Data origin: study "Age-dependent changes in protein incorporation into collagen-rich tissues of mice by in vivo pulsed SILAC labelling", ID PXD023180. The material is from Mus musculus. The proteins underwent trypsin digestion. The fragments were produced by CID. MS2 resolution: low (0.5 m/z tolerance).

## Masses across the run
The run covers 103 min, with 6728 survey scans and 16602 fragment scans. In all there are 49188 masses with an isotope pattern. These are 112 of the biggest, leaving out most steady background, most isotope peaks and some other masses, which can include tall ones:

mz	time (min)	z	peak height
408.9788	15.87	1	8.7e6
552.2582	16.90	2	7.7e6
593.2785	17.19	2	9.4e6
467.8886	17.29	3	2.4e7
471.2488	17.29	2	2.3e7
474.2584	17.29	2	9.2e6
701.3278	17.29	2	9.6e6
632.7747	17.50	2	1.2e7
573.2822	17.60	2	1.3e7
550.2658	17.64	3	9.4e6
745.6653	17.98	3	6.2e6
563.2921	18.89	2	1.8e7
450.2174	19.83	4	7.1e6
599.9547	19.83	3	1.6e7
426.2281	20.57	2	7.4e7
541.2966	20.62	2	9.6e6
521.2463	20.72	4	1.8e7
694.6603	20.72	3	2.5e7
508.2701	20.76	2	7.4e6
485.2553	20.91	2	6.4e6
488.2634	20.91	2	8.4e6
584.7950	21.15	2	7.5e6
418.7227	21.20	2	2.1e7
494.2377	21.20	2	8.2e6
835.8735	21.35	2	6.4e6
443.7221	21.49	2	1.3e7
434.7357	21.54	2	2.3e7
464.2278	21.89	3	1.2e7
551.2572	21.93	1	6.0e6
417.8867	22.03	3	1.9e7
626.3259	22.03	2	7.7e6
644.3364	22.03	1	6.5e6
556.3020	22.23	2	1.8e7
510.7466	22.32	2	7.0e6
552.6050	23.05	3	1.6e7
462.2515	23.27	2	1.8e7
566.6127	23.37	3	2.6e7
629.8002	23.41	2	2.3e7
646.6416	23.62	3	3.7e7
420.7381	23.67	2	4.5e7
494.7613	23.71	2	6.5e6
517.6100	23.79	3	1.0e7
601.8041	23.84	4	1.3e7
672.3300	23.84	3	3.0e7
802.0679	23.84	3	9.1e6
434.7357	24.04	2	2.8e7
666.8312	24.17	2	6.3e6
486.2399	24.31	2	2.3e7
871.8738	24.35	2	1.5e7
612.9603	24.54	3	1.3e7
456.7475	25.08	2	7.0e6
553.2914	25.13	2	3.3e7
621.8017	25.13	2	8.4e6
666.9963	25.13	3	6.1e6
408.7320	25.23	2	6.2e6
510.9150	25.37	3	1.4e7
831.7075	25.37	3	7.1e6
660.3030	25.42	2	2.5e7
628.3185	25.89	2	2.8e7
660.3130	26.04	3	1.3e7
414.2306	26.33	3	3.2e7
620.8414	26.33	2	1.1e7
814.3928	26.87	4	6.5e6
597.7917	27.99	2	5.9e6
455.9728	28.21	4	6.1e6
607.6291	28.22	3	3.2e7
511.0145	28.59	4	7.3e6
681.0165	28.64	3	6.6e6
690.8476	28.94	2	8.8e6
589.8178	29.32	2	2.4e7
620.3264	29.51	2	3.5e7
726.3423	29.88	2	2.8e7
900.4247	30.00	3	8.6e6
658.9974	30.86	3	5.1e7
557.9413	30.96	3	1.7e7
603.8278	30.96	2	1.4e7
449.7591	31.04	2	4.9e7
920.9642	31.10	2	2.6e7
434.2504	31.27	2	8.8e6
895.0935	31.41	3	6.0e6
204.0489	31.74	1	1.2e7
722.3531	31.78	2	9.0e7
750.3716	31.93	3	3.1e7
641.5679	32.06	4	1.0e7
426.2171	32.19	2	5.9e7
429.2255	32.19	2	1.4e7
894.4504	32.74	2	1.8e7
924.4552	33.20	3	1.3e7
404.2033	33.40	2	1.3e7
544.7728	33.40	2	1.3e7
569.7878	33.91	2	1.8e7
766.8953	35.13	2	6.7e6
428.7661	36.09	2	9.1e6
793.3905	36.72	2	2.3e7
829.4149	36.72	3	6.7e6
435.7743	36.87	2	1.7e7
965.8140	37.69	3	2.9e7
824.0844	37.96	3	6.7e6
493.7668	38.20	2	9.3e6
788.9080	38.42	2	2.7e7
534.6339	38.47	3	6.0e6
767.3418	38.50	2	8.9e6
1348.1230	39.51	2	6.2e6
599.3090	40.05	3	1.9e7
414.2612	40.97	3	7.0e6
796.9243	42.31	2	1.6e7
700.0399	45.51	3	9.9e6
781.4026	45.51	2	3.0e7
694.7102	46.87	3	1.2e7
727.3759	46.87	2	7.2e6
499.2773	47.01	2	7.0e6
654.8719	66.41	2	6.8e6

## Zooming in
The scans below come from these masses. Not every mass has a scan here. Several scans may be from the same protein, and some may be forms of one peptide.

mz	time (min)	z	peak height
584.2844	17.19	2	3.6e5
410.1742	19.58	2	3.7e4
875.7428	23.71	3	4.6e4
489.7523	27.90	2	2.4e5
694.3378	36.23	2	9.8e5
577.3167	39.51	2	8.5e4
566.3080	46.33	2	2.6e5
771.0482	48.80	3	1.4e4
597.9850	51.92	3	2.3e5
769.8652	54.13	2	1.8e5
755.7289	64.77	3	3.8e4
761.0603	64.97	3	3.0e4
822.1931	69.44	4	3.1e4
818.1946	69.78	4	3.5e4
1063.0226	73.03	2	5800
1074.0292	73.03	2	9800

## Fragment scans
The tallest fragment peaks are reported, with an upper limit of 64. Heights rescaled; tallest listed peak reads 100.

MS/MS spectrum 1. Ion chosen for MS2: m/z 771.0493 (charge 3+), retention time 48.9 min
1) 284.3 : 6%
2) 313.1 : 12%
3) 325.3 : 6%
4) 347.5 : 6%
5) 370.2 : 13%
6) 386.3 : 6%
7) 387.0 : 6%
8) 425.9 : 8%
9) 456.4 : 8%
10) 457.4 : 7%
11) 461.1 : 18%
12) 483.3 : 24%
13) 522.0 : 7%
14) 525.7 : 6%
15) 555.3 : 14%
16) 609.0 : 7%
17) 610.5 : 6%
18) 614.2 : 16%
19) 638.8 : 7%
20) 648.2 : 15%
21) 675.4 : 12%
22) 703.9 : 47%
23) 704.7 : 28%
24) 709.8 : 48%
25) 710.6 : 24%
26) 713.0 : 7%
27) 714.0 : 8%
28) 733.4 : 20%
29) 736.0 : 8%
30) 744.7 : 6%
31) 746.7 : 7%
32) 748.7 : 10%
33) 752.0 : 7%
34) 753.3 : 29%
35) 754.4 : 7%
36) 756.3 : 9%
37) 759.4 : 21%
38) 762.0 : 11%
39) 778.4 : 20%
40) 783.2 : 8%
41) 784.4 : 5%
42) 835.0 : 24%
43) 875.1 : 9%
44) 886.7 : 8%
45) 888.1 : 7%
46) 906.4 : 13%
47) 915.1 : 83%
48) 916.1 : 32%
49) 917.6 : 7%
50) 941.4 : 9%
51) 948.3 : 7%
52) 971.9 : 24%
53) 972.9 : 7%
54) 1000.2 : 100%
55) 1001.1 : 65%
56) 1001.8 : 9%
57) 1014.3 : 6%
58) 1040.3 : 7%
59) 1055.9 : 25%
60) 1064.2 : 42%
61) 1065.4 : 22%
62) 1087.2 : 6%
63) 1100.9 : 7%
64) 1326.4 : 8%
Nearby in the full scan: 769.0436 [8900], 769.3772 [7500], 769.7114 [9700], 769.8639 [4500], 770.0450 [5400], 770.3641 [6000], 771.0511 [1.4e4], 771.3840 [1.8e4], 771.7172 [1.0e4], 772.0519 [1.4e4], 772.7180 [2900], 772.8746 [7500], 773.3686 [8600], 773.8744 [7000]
ID: LAQGIC[Carbamidomethyl]LELSEASSC[Carbamidomethyl]EEFK[Label:13C(6)]K[Label:13C(6)]
Estimated confidence: 90%
Annotation: 614.2 is y10²⁺, 714.0 is y12²⁺, 778.4 is y13²⁺, 835.0 is y14²⁺, 915.1 is y15²⁺, 610.5 is y15³⁺, 971.9 is y16²⁺, 1000.2 is y17²⁺, 1064.2 is y18²⁺, 709.8 is y18³⁺, 733.4 is y19³⁺, 313.1 is b3, 370.2 is b4, 483.3 is b5, 756.3 is b7, 875.1 is b16²⁺, 675.4 is y5-NH3, 648.2 is y16³⁺ or y11-H2O²⁺

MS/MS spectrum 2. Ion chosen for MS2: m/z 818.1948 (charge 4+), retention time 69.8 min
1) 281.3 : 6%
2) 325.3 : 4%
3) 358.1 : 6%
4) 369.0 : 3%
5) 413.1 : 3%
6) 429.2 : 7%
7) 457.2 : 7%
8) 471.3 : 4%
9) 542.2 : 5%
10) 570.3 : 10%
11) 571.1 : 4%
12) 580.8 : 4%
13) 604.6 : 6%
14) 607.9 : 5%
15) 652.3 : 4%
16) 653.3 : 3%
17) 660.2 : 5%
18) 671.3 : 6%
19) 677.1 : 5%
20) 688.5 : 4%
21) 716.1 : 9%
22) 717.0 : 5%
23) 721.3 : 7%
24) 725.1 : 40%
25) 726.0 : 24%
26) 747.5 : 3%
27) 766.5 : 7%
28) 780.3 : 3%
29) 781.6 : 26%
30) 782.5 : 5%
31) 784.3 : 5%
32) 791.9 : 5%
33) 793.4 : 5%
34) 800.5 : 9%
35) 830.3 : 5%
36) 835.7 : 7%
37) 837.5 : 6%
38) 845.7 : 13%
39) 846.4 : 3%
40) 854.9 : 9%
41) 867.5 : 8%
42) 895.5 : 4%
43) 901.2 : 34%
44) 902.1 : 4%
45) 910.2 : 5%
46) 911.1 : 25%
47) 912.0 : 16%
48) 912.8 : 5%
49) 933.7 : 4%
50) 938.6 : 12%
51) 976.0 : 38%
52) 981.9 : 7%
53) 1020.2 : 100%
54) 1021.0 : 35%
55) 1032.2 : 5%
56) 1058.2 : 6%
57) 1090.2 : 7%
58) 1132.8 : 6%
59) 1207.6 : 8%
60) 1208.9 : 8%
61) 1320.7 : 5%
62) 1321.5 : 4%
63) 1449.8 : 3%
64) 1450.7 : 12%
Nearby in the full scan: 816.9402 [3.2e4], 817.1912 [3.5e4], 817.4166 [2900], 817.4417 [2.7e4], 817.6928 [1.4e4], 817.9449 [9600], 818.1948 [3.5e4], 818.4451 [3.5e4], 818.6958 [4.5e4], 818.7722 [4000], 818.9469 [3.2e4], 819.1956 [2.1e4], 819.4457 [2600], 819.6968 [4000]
ID: VLDELTLSK[Label:13C(6)]SDLEMQIESLNEELAYLK[Label:13C(6)]K[Label:13C(6)]
Estimated confidence: 99%
Annotation: 747.5 is y6, 725.1 is y12²⁺, 781.6 is y13²⁺, 845.7 is y14²⁺, 911.1 is y15²⁺, 1032.2 is y17²⁺, 800.5 is y20³⁺, 901.2 is y23³⁺, 938.6 is y24³⁺, 457.2 is b4, 570.3 is b5, 671.3 is b6, 784.3 is b7, 1207.6 is b11, 1320.7 is b12, 1449.8 is b13, 854.9 is b15²⁺, 976.0 is b17²⁺ or y16²⁺, 1321.5 is b12 13C

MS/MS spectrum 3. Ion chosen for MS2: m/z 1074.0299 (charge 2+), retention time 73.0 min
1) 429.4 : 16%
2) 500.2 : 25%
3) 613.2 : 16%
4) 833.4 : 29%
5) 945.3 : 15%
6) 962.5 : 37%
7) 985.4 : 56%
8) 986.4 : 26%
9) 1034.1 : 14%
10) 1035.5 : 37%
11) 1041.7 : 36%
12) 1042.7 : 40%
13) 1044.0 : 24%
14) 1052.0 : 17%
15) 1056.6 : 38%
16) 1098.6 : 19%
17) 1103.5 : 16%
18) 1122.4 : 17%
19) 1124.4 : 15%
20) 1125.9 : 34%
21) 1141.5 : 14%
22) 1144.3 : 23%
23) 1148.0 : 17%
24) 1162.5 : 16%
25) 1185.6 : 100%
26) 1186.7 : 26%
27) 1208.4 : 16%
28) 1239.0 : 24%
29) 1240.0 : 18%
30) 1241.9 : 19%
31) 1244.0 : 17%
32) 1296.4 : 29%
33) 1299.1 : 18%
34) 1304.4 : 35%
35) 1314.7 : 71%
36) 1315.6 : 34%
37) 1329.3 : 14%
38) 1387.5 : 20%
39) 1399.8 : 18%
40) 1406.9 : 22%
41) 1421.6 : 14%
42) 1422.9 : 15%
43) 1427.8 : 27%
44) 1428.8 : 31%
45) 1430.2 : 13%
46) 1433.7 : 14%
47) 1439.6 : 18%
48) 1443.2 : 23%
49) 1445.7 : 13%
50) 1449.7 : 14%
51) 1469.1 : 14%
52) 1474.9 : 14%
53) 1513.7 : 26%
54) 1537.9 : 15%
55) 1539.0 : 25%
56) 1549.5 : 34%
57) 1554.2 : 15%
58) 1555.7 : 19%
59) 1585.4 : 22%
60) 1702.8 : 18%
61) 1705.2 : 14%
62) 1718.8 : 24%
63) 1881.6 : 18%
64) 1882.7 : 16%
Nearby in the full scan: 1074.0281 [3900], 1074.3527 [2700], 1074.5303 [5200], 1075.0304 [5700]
ID: SDLEM[Oxidation]QIESLNEELAYLK[Label:13C(6)]
Estimated confidence: 99%
Annotation: 429.4 is y3, 500.2 is y4, 613.2 is y5, 985.4 is y8, 1098.6 is y9, 1185.6 is y10, 1314.7 is y11, 1427.8 is y12, 1555.7 is y13, 1702.8 is y14, 833.4 is b7, 962.5 is b8, 1162.5 is b10, 1718.8 is b15, 945.3 is b8-NH3, 1387.5 is b12-H2O, 986.4 is y8 13C, 1186.7 is y10 13C, 1315.6 is y11 13C

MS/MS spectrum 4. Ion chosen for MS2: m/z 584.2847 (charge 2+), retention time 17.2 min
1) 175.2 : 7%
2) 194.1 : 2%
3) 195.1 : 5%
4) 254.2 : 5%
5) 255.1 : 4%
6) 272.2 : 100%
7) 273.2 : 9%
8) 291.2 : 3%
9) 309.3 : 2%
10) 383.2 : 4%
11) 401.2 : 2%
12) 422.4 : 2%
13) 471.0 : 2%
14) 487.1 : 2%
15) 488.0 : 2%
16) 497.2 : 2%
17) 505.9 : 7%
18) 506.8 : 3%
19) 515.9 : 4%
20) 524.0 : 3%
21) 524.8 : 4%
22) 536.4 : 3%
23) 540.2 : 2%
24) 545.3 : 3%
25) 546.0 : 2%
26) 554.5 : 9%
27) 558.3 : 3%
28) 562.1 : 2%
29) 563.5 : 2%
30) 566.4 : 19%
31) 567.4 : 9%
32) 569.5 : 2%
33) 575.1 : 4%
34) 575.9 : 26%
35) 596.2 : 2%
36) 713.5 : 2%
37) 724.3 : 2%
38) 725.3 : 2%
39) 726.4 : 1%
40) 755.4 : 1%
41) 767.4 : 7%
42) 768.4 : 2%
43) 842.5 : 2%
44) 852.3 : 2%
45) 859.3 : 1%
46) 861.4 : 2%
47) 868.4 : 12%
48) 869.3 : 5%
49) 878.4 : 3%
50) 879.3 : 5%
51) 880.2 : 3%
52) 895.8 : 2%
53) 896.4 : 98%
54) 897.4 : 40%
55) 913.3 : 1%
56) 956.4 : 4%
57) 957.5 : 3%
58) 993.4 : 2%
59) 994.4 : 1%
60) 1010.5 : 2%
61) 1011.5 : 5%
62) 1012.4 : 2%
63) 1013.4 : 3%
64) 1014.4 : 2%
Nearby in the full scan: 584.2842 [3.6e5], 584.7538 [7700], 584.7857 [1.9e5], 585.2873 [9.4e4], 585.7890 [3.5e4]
ID: HGNSSQREPR
Estimated confidence: 99%
Annotation: 175.2 is y1, 272.2 is y2, 515.9 is y9²⁺, 195.1 is b2, 767.4 is b7, 896.4 is b8, 254.2 is y2-H2O, 383.2 is y3-H2O, 956.4 is y8-NH3, 1013.4 is y9-NH3, 291.2 is b3-H2O, 878.4 is b8-H2O, 879.3 is b8-NH3, 868.4 is a8, 768.4 is b7 13C, 880.2 is b8-NH3 13C, 897.4 is b8 13C, 957.5 is y8-NH3 13C

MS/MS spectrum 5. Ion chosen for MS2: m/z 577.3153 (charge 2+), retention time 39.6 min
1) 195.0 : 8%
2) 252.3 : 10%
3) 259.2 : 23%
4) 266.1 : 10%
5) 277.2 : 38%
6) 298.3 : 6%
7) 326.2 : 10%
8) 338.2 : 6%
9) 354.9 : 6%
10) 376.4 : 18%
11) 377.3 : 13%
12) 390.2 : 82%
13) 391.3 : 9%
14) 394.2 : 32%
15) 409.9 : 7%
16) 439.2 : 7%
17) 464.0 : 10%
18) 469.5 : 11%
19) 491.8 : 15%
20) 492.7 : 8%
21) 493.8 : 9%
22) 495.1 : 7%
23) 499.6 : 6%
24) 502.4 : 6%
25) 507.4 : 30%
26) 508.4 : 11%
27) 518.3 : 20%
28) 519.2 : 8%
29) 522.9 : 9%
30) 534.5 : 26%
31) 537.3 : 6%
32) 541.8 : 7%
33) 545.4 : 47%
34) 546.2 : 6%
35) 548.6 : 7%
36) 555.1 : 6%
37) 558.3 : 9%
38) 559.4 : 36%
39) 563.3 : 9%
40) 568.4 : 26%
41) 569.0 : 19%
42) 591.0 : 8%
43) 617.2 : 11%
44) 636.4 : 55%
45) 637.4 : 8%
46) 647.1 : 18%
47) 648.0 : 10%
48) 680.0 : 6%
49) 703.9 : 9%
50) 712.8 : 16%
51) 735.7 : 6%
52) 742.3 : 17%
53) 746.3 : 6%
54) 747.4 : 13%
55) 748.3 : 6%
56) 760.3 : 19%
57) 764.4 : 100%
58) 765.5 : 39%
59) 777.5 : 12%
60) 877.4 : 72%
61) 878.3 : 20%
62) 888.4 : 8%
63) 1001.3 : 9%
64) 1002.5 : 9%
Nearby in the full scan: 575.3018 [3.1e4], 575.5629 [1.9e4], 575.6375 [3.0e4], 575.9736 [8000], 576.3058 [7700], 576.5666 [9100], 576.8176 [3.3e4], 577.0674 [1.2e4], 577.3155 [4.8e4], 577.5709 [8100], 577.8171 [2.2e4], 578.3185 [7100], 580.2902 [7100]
ID: M[Oxidation]EIQEIQLK[Label:13C(6)]
Estimated confidence: 80%
Runners-up: M[Oxidation]ELQEIQLK[Label:13C(6)], probability 20%
The sequence fits with Ile and with Leu.
Annotation, taking the likeliest candidate: 266.1 is y2, 394.2 is y3, 507.4 is y4, 636.4 is y5, 764.4 is y6, 877.4 is y7, 277.2 is b2, 390.2 is b3, 518.3 is b4, 647.1 is b5, 760.3 is b6, 888.4 is b7, 1001.3 is b8, 376.4 is y3-H2O, 746.3 is y6-H2O, 747.4 is y6-NH3, 259.2 is b2-H2O, 742.3 is b6-H2O, 568.4 is precursor-H2O²⁺, 391.3 is b3 13C, 508.4 is y4 13C, 519.2 is b4 13C, 637.4 is y5 13C, 748.3 is y6-NH3 13C, 765.5 is y6 13C, 878.3 is y7 13C

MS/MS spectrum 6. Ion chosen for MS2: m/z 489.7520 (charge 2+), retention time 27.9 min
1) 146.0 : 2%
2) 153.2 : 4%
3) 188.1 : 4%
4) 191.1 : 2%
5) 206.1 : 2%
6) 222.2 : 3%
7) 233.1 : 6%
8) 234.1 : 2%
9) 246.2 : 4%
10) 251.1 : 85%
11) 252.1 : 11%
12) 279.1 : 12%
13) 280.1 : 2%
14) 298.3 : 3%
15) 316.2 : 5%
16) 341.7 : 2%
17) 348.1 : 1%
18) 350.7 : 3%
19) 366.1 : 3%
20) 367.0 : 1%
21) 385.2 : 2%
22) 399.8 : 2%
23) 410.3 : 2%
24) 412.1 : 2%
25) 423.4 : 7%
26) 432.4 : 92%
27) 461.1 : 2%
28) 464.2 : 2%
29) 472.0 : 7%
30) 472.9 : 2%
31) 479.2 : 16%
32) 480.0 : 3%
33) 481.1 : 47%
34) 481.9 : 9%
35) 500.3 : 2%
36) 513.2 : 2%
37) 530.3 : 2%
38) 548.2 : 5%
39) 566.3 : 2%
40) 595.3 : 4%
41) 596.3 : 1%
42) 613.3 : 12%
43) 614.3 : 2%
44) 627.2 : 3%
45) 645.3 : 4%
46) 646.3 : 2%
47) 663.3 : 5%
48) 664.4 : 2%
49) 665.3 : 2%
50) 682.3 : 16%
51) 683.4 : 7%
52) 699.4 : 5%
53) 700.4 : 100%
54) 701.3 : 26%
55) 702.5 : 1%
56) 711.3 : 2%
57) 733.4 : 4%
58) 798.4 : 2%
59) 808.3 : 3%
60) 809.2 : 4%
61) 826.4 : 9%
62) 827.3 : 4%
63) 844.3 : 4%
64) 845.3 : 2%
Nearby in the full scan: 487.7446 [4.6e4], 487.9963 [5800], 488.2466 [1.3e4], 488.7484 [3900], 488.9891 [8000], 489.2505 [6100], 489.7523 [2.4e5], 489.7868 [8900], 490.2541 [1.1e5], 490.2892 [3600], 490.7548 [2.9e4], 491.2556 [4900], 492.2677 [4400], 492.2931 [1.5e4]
ID: DYSK[Label:13C(6)]YYK[Label:13C(6)]
Estimated confidence: 99%
Annotation: 153.2 is y1, 316.2 is y2, 479.2 is y3, 613.3 is y4, 700.4 is y5, 350.7 is y5²⁺, 432.4 is y6²⁺, 279.1 is b2, 366.1 is b3, 500.3 is b4, 663.3 is b5, 826.4 is b6, 595.3 is y4-H2O, 682.3 is y5-H2O, 645.3 is b5-H2O, 808.3 is b6-H2O, 251.1 is a2, 798.4 is a6, 481.1 is precursor-H2O²⁺, 480.0 is y3 13C, 614.3 is y4 13C, 664.4 is b5 13C, 701.3 is y5 13C, 827.3 is b6 13C

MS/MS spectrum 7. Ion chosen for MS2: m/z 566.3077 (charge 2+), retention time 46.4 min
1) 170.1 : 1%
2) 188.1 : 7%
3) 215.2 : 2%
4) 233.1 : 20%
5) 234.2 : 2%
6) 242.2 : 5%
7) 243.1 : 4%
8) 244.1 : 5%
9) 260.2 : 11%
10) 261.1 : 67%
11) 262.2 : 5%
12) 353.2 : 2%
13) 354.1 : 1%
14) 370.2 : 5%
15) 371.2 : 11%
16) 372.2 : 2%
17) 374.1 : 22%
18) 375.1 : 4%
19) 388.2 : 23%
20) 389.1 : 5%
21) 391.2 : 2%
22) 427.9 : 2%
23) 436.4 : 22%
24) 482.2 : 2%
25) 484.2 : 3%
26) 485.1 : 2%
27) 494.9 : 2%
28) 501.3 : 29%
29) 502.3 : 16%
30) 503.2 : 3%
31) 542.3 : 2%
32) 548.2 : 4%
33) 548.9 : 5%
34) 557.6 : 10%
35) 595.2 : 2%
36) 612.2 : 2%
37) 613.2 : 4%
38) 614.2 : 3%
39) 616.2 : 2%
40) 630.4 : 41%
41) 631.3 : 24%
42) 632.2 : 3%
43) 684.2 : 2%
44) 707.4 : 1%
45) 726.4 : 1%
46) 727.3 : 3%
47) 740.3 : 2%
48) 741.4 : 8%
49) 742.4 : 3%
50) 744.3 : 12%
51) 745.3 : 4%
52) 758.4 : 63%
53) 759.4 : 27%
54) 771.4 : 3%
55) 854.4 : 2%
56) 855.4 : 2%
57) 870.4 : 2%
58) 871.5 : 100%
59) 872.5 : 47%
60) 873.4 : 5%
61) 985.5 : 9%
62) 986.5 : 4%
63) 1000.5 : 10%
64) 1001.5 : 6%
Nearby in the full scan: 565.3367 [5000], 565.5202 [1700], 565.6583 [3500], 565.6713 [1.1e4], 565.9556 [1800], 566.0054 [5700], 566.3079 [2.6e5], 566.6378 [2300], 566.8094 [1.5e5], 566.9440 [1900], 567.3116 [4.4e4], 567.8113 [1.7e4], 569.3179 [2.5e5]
ID: MELQEIQLK
Estimated confidence: 50%
Runners-up: MEIQEIQLK, probability 50%
The sequence fits with Ile and with Leu.
Annotation, taking the likeliest candidate: 260.2 is y2, 388.2 is y3, 501.3 is y4, 630.4 is y5, 758.4 is y6, 871.5 is y7, 436.4 is y7²⁺, 1000.5 is y8, 261.1 is b2, 374.1 is b3, 502.3 is b4, 631.3 is b5, 744.3 is b6, 985.5 is b8, 242.2 is y2-H2O, 370.2 is y3-H2O, 371.2 is y3-NH3, 741.4 is y6-NH3, 613.2 is b5-H2O, 726.4 is b6-H2O, 727.3 is b6-NH3, 233.1 is a2, 557.6 is precursor-H2O²⁺, 372.2 is y3-NH3 13C, 375.1 is b3 13C, 389.1 is y3 13C, 503.2 is b4 13C, 632.2 is b5 13C, 742.4 is y6-NH3 13C, 745.3 is b6 13C, 759.4 is y6 13C, 986.5 is b8 13C, 1001.5 is y8 13C

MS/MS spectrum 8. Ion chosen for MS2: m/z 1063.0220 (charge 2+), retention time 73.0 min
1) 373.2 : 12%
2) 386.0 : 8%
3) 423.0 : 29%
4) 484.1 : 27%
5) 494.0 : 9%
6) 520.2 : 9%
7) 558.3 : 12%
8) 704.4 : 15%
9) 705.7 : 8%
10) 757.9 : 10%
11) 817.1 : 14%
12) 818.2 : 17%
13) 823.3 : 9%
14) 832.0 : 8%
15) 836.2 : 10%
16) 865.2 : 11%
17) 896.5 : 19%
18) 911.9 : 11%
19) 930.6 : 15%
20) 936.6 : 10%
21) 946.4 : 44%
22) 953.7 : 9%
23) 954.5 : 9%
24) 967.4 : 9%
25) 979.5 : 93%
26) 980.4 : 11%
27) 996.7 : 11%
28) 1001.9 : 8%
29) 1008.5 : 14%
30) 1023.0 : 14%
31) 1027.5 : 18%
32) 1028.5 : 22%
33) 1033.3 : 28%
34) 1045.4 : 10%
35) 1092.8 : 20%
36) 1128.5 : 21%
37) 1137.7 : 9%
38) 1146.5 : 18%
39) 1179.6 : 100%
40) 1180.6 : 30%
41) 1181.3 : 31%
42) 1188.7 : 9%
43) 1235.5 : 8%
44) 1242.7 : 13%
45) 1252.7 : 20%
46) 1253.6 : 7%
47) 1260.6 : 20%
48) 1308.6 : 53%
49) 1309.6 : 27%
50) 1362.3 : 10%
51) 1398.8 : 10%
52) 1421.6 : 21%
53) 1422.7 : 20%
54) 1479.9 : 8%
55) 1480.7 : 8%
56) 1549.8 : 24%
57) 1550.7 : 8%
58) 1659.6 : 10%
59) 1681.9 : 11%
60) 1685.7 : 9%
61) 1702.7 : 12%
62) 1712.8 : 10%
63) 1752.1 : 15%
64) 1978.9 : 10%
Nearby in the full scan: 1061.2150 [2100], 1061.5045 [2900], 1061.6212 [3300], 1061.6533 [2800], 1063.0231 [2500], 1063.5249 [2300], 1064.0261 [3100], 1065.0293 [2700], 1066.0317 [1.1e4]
ID: SDLEMQIESLNEELAYLK
Estimated confidence: 99%
Annotation: 423.0 is y3, 979.5 is y8, 1092.8 is y9, 1179.6 is y10, 1308.6 is y11, 1421.6 is y12, 1549.8 is y13, 704.4 is b6, 946.4 is b8, 1033.3 is b9, 1146.5 is b10, 1260.6 is b11, 1702.7 is b15, 1978.9 is b17, 558.3 is b5-H2O, 1128.5 is b10-H2O, 1242.7 is b11-H2O, 1685.7 is b15-NH3, 980.4 is y8 13C, 1180.6 is y10 13C, 1309.6 is y11 13C, 1422.7 is y12 13C, 1550.7 is y13 13C

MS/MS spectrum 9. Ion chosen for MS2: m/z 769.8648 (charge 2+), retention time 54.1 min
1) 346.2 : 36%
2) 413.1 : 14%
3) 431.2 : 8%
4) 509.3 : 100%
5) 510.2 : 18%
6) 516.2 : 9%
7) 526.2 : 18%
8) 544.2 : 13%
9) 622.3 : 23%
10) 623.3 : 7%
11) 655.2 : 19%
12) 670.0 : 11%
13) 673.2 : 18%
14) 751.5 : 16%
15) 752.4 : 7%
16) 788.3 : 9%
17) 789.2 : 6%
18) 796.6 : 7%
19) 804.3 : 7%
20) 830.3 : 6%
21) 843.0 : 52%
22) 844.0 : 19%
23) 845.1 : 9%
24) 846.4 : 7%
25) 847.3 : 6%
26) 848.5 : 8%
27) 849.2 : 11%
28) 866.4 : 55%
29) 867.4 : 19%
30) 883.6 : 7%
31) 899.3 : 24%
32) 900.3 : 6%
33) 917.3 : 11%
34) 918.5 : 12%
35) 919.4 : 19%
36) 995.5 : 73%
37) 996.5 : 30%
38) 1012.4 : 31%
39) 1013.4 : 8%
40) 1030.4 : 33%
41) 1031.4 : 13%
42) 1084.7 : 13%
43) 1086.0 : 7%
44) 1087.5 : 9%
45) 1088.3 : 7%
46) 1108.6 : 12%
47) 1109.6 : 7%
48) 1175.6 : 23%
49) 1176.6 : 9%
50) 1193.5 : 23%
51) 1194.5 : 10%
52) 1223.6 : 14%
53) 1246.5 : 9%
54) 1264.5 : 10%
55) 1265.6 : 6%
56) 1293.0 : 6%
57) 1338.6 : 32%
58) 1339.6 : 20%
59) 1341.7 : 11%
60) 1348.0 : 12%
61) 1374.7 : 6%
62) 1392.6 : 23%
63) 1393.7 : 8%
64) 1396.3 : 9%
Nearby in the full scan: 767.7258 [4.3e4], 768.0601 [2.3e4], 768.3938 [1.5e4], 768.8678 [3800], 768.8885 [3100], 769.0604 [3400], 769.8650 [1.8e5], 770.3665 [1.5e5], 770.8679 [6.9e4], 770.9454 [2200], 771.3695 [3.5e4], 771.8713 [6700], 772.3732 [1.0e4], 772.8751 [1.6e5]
ID: SIDDLEDELYAQK
Estimated confidence: 99%
Annotation: 346.2 is y3, 509.3 is y4, 622.3 is y5, 751.5 is y6, 866.4 is y7, 995.5 is y8, 1108.6 is y9, 1223.6 is y10, 1338.6 is y11, 670.0 is y11²⁺, 431.2 is b4, 544.2 is b5, 673.2 is b6, 788.3 is b7, 917.3 is b8, 1030.4 is b9, 1193.5 is b10, 1264.5 is b11, 1392.6 is b12, 848.5 is y7-H2O, 413.1 is b4-H2O, 526.2 is b5-H2O, 655.2 is b6-H2O, 899.3 is b8-H2O, 1012.4 is b9-H2O, 1175.6 is b10-H2O, 1246.5 is b11-H2O, 1374.7 is b12-H2O, 516.2 is a5, 510.2 is y4 13C, 623.3 is y5 13C, 752.4 is y6 13C, 789.2 is b7 13C, 867.4 is y7 13C, 900.3 is b8-H2O 13C, 996.5 is y8 13C, 1013.4 is b9-H2O 13C, 1031.4 is b9 13C, 1109.6 is y9 13C, 1176.6 is b10-H2O 13C, 1194.5 is b10 13C, 1265.6 is b11 13C, 1339.6 is y11 13C, 1393.7 is b12 13C

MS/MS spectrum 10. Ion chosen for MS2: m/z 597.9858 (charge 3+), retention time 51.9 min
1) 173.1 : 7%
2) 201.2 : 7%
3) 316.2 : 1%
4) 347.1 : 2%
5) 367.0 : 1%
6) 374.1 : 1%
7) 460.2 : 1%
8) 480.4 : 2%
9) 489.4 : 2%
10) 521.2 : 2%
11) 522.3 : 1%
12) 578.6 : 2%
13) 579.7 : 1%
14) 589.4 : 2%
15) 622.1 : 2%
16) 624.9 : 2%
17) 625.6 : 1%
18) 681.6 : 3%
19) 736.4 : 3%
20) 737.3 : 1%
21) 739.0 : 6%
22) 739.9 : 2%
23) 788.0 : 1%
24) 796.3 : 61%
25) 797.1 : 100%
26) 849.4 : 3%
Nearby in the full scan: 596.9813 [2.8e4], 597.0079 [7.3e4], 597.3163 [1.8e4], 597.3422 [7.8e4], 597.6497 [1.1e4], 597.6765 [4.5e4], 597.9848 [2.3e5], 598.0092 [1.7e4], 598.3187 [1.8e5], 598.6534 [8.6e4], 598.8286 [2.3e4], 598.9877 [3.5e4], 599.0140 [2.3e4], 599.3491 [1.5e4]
ID: SIDDLEDELYAQK[Label:13C(6)]LK[Label:13C(6)]
Estimated confidence: 85%
Annotation: 681.6 is y11²⁺, 739.0 is y12²⁺, 796.3 is y13²⁺, 201.2 is b2, 173.1 is a2

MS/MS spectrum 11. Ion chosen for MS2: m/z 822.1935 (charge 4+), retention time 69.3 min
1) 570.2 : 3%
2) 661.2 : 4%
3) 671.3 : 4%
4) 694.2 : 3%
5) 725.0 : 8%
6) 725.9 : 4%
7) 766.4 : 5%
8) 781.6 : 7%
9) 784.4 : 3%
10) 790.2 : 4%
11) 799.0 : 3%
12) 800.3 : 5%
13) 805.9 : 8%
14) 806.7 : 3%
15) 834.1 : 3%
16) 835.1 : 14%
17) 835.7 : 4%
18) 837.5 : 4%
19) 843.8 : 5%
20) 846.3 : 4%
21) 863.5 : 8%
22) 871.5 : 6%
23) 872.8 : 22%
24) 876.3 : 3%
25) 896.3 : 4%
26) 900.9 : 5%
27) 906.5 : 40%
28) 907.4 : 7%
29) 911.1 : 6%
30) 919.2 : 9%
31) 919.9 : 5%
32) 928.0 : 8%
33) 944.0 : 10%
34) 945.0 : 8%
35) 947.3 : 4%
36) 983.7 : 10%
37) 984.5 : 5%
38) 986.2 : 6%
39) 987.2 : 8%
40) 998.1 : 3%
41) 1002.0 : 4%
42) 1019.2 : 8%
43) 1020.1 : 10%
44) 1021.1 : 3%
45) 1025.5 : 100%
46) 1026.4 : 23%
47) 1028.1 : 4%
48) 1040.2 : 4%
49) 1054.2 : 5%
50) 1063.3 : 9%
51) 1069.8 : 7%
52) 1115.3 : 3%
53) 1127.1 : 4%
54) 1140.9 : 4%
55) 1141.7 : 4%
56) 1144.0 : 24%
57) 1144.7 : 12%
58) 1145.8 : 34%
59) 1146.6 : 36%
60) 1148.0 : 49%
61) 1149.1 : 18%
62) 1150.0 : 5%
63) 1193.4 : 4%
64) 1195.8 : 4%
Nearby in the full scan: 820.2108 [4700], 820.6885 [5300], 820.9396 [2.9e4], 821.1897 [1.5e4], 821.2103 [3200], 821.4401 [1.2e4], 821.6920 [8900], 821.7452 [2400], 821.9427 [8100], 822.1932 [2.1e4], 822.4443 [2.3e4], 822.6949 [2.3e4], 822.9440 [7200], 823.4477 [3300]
Against scan 2, the neutral mass is about 15.99 Da heavier. Shared peaks include that scan's b5, b6, b7 and y12²⁺. Moved by the same mass, divided by the ion's charge: that scan's y15²⁺ to 919.2, y23³⁺ to 906.5, y24³⁺ to 944.0.
ID: VLDELTLSK[Label:13C(6)]SDLEM[Oxidation]QIESLNEELAYLK[Label:13C(6)]K[Label:13C(6)]
Estimated confidence: 99%
Annotation: 725.0 is y12²⁺, 919.2 is y15²⁺, 983.7 is y16²⁺, 835.1 is y21³⁺, 872.8 is y22³⁺, 906.5 is y23³⁺, 944.0 is y24³⁺, 1025.5 is y26³⁺, 1063.3 is y27³⁺, 570.2 is b5, 671.3 is b6, 784.4 is b7, 871.5 is b8

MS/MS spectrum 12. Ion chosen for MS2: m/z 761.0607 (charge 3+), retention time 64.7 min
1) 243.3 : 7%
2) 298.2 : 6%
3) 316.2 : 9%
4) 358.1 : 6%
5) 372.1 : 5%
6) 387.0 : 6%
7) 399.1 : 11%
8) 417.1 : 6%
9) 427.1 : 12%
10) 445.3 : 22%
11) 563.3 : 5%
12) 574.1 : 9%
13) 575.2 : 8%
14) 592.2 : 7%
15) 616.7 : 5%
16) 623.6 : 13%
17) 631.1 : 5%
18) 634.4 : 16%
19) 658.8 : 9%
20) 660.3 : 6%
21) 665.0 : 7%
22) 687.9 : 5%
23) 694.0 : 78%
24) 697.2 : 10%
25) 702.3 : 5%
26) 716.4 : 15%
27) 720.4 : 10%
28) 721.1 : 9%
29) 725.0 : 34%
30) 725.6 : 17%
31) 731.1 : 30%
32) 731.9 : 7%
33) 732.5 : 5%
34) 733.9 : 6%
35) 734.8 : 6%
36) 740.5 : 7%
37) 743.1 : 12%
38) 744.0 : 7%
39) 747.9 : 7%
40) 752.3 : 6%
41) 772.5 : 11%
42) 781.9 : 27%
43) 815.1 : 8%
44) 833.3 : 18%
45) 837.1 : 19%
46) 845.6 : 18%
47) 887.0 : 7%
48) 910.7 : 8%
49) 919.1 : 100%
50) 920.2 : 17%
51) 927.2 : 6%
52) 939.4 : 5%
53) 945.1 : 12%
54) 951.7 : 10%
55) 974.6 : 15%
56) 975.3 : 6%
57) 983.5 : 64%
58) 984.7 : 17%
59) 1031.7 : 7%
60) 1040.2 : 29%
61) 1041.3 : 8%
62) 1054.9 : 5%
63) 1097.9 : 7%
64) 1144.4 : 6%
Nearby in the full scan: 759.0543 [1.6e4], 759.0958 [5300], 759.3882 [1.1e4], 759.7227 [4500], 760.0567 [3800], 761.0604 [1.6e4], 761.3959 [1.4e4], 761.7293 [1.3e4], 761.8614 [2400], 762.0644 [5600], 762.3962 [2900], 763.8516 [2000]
Compared with scan 3, the neutral mass is about 134.12 Da heavier. The peaks in common include that scan's b7. Moved by the same mass: scan 3's y3 to 563.3 (y4 here), y4 to 634.4 (y5 here).
ID: SDLEM[Oxidation]QIESLNEELAYLK[Label:13C(6)]K[Label:13C(6)]
Estimated confidence: 99%
Annotation: 563.3 is y4, 634.4 is y5, 660.3 is y11²⁺, 725.0 is y12²⁺, 781.9 is y13²⁺, 845.6 is y14²⁺, 919.1 is y15²⁺, 983.5 is y16²⁺, 1040.2 is y17²⁺, 694.0 is y17³⁺, 1097.9 is y18²⁺, 316.2 is b3, 445.3 is b4, 592.2 is b5, 720.4 is b6, 833.3 is b7, 772.5 is y13-H2O²⁺, 974.6 is y16-H2O²⁺, 298.2 is b3-H2O, 427.1 is b4-H2O, 574.1 is b5-H2O, 702.3 is b6-H2O

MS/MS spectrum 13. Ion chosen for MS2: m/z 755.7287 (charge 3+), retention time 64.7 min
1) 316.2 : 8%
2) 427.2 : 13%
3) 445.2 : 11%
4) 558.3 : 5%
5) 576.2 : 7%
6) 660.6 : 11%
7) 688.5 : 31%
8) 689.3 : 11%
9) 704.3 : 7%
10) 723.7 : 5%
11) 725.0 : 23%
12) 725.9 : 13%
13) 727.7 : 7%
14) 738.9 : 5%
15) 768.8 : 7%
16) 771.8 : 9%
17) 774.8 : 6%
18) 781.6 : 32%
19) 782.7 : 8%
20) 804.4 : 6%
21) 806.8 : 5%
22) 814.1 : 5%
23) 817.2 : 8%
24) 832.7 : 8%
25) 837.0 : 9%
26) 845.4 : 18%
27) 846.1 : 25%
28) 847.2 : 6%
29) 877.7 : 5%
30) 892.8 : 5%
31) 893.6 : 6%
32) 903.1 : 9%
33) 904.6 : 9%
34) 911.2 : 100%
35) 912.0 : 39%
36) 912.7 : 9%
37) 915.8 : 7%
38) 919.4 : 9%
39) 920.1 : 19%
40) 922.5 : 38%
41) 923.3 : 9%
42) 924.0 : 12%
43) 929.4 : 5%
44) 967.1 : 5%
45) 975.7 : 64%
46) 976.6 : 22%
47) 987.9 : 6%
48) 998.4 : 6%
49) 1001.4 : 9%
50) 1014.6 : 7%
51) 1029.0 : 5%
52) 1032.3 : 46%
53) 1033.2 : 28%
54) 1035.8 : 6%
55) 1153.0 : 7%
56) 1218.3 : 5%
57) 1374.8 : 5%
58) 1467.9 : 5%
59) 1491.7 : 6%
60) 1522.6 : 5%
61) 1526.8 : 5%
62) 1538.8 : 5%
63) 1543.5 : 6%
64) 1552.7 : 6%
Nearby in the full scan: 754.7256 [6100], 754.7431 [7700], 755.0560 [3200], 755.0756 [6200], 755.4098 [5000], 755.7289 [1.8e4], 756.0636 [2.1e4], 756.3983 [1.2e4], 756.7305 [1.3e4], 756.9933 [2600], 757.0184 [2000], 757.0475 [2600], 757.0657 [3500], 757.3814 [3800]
Against scan 12, the neutral mass is about 16.00 Da lighter. Recurring here: that scan's b3, b4, y11²⁺, y12²⁺, y13²⁺ and y14²⁺. Moved by the same mass, divided by the ion's charge: that scan's b5 to 576.2, b6 to 704.3, b7 to 817.2, y15²⁺ to 911.2, y16²⁺ to 975.7.
ID: SDLEMQIESLNEELAYLK[Label:13C(6)]K[Label:13C(6)]
Estimated confidence: 90%
Annotation: 660.6 is y11²⁺, 725.0 is y12²⁺, 781.6 is y13²⁺, 845.4 is y14²⁺, 911.2 is y15²⁺, 975.7 is y16²⁺, 1032.3 is y17²⁺, 688.5 is y17³⁺, 316.2 is b3, 445.2 is b4, 576.2 is b5, 704.3 is b6, 817.2 is b7, 427.2 is b4-H2O, 929.4 is b8-NH3

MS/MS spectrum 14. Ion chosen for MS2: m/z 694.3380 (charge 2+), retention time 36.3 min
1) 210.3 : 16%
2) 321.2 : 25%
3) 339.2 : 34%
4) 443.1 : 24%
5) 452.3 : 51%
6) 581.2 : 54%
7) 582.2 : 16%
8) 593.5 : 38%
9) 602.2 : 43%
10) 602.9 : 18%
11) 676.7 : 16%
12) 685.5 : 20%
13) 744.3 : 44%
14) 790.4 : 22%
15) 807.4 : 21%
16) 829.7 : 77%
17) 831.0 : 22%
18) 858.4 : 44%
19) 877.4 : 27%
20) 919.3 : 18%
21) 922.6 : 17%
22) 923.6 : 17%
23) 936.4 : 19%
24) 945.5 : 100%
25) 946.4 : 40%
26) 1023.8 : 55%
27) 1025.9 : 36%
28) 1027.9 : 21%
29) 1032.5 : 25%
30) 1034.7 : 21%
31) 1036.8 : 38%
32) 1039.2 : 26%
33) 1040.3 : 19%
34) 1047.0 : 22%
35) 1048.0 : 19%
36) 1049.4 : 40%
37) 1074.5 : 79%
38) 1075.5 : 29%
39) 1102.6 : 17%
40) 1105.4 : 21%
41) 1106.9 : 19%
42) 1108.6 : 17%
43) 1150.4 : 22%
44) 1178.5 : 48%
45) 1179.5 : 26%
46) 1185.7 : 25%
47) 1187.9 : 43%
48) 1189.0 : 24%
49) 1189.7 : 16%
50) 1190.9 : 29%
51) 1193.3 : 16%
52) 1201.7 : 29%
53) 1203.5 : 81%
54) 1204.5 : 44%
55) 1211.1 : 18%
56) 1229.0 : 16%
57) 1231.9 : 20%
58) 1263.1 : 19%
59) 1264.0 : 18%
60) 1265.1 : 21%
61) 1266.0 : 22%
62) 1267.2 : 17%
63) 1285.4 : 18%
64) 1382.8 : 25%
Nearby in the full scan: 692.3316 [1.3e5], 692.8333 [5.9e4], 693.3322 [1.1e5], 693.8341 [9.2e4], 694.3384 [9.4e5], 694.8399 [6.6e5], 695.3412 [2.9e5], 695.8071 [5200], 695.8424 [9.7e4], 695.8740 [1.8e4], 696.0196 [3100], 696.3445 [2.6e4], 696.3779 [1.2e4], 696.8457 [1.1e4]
ID: ALEESNYELEGK[Label:13C(6)]
Estimated confidence: 99%
Annotation: 210.3 is y2, 339.2 is y3, 452.3 is y4, 581.2 is y5, 744.3 is y6, 858.4 is y7, 945.5 is y8, 1074.5 is y9, 1203.5 is y10, 602.2 is y10²⁺, 443.1 is b4, 807.4 is b7, 936.4 is b8, 1049.4 is b9, 1178.5 is b10, 321.2 is y3-H2O, 790.4 is b7-NH3, 919.3 is b8-NH3, 1032.5 is b9-NH3, 685.5 is precursor-H2O²⁺, 582.2 is y5 13C, 946.4 is y8 13C, 1075.5 is y9 13C, 1179.5 is b10 13C, 1204.5 is y10 13C

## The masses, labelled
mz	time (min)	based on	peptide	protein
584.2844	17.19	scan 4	HGNSSQREPR	Krt10 (or a close relative)
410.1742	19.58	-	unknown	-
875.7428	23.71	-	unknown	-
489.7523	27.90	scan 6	DYSK[Label:13C(6)]YYK[Label:13C(6)]	Krt10 (or a close relative)
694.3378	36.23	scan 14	ALEESNYELEGK[Label:13C(6)]	Krt10 (or a close relative)
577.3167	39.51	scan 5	M[Oxidation]EIQEIQLK[Label:13C(6)] (I or L uncertain)	Tpm1 (or a close relative)
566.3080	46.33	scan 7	MELQEIQLK (I or L uncertain)	Tpm1 (or a close relative)
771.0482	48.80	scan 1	LAQGIC[Carbamidomethyl]LELSEASSC[Carbamidomethyl]EEFK[Label:13C(6)]K[Label:13C(6)]	Cd34
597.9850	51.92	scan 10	SIDDLEDELYAQK[Label:13C(6)]LK[Label:13C(6)]	Tpm1
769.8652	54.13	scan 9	SIDDLEDELYAQK	Tpm1
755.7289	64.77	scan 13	SDLEMQIESLNEELAYLK[Label:13C(6)]K[Label:13C(6)]	Krt10 (or a close relative)
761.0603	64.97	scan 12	SDLEM[Oxidation]QIESLNEELAYLK[Label:13C(6)]K[Label:13C(6)]	Krt10 (or a close relative)
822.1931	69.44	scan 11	VLDELTLSK[Label:13C(6)]SDLEM[Oxidation]QIESLNEELAYLK[Label:13C(6)]K[Label:13C(6)]	Krt10 (or a close relative)
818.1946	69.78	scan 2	VLDELTLSK[Label:13C(6)]SDLEMQIESLNEELAYLK[Label:13C(6)]K[Label:13C(6)]	Krt10 (or a close relative)
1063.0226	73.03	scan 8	SDLEMQIESLNEELAYLK	Krt10 (or a close relative)
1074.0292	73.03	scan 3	SDLEM[Oxidation]QIESLNEELAYLK[Label:13C(6)]	Krt10 (or a close relative)

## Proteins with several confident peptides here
- Scans 2, 3, 4, 6, 8, 11, 12, 13 and 14: 6 peptides of Keratin, type I cytoskeletal 10 (Krt10, P02535). These scans cover residues 164-175, 183-199 and 256-283 of its 570 residues.
- Scans 5, 7, 9 and 10: 4 peptides of Tropomyosin alpha-1 chain (Tpm1, P58771). These scans cover residues 141-149 and 252-266 of its 284 residues. 2 of the peptides could also come from a close relative.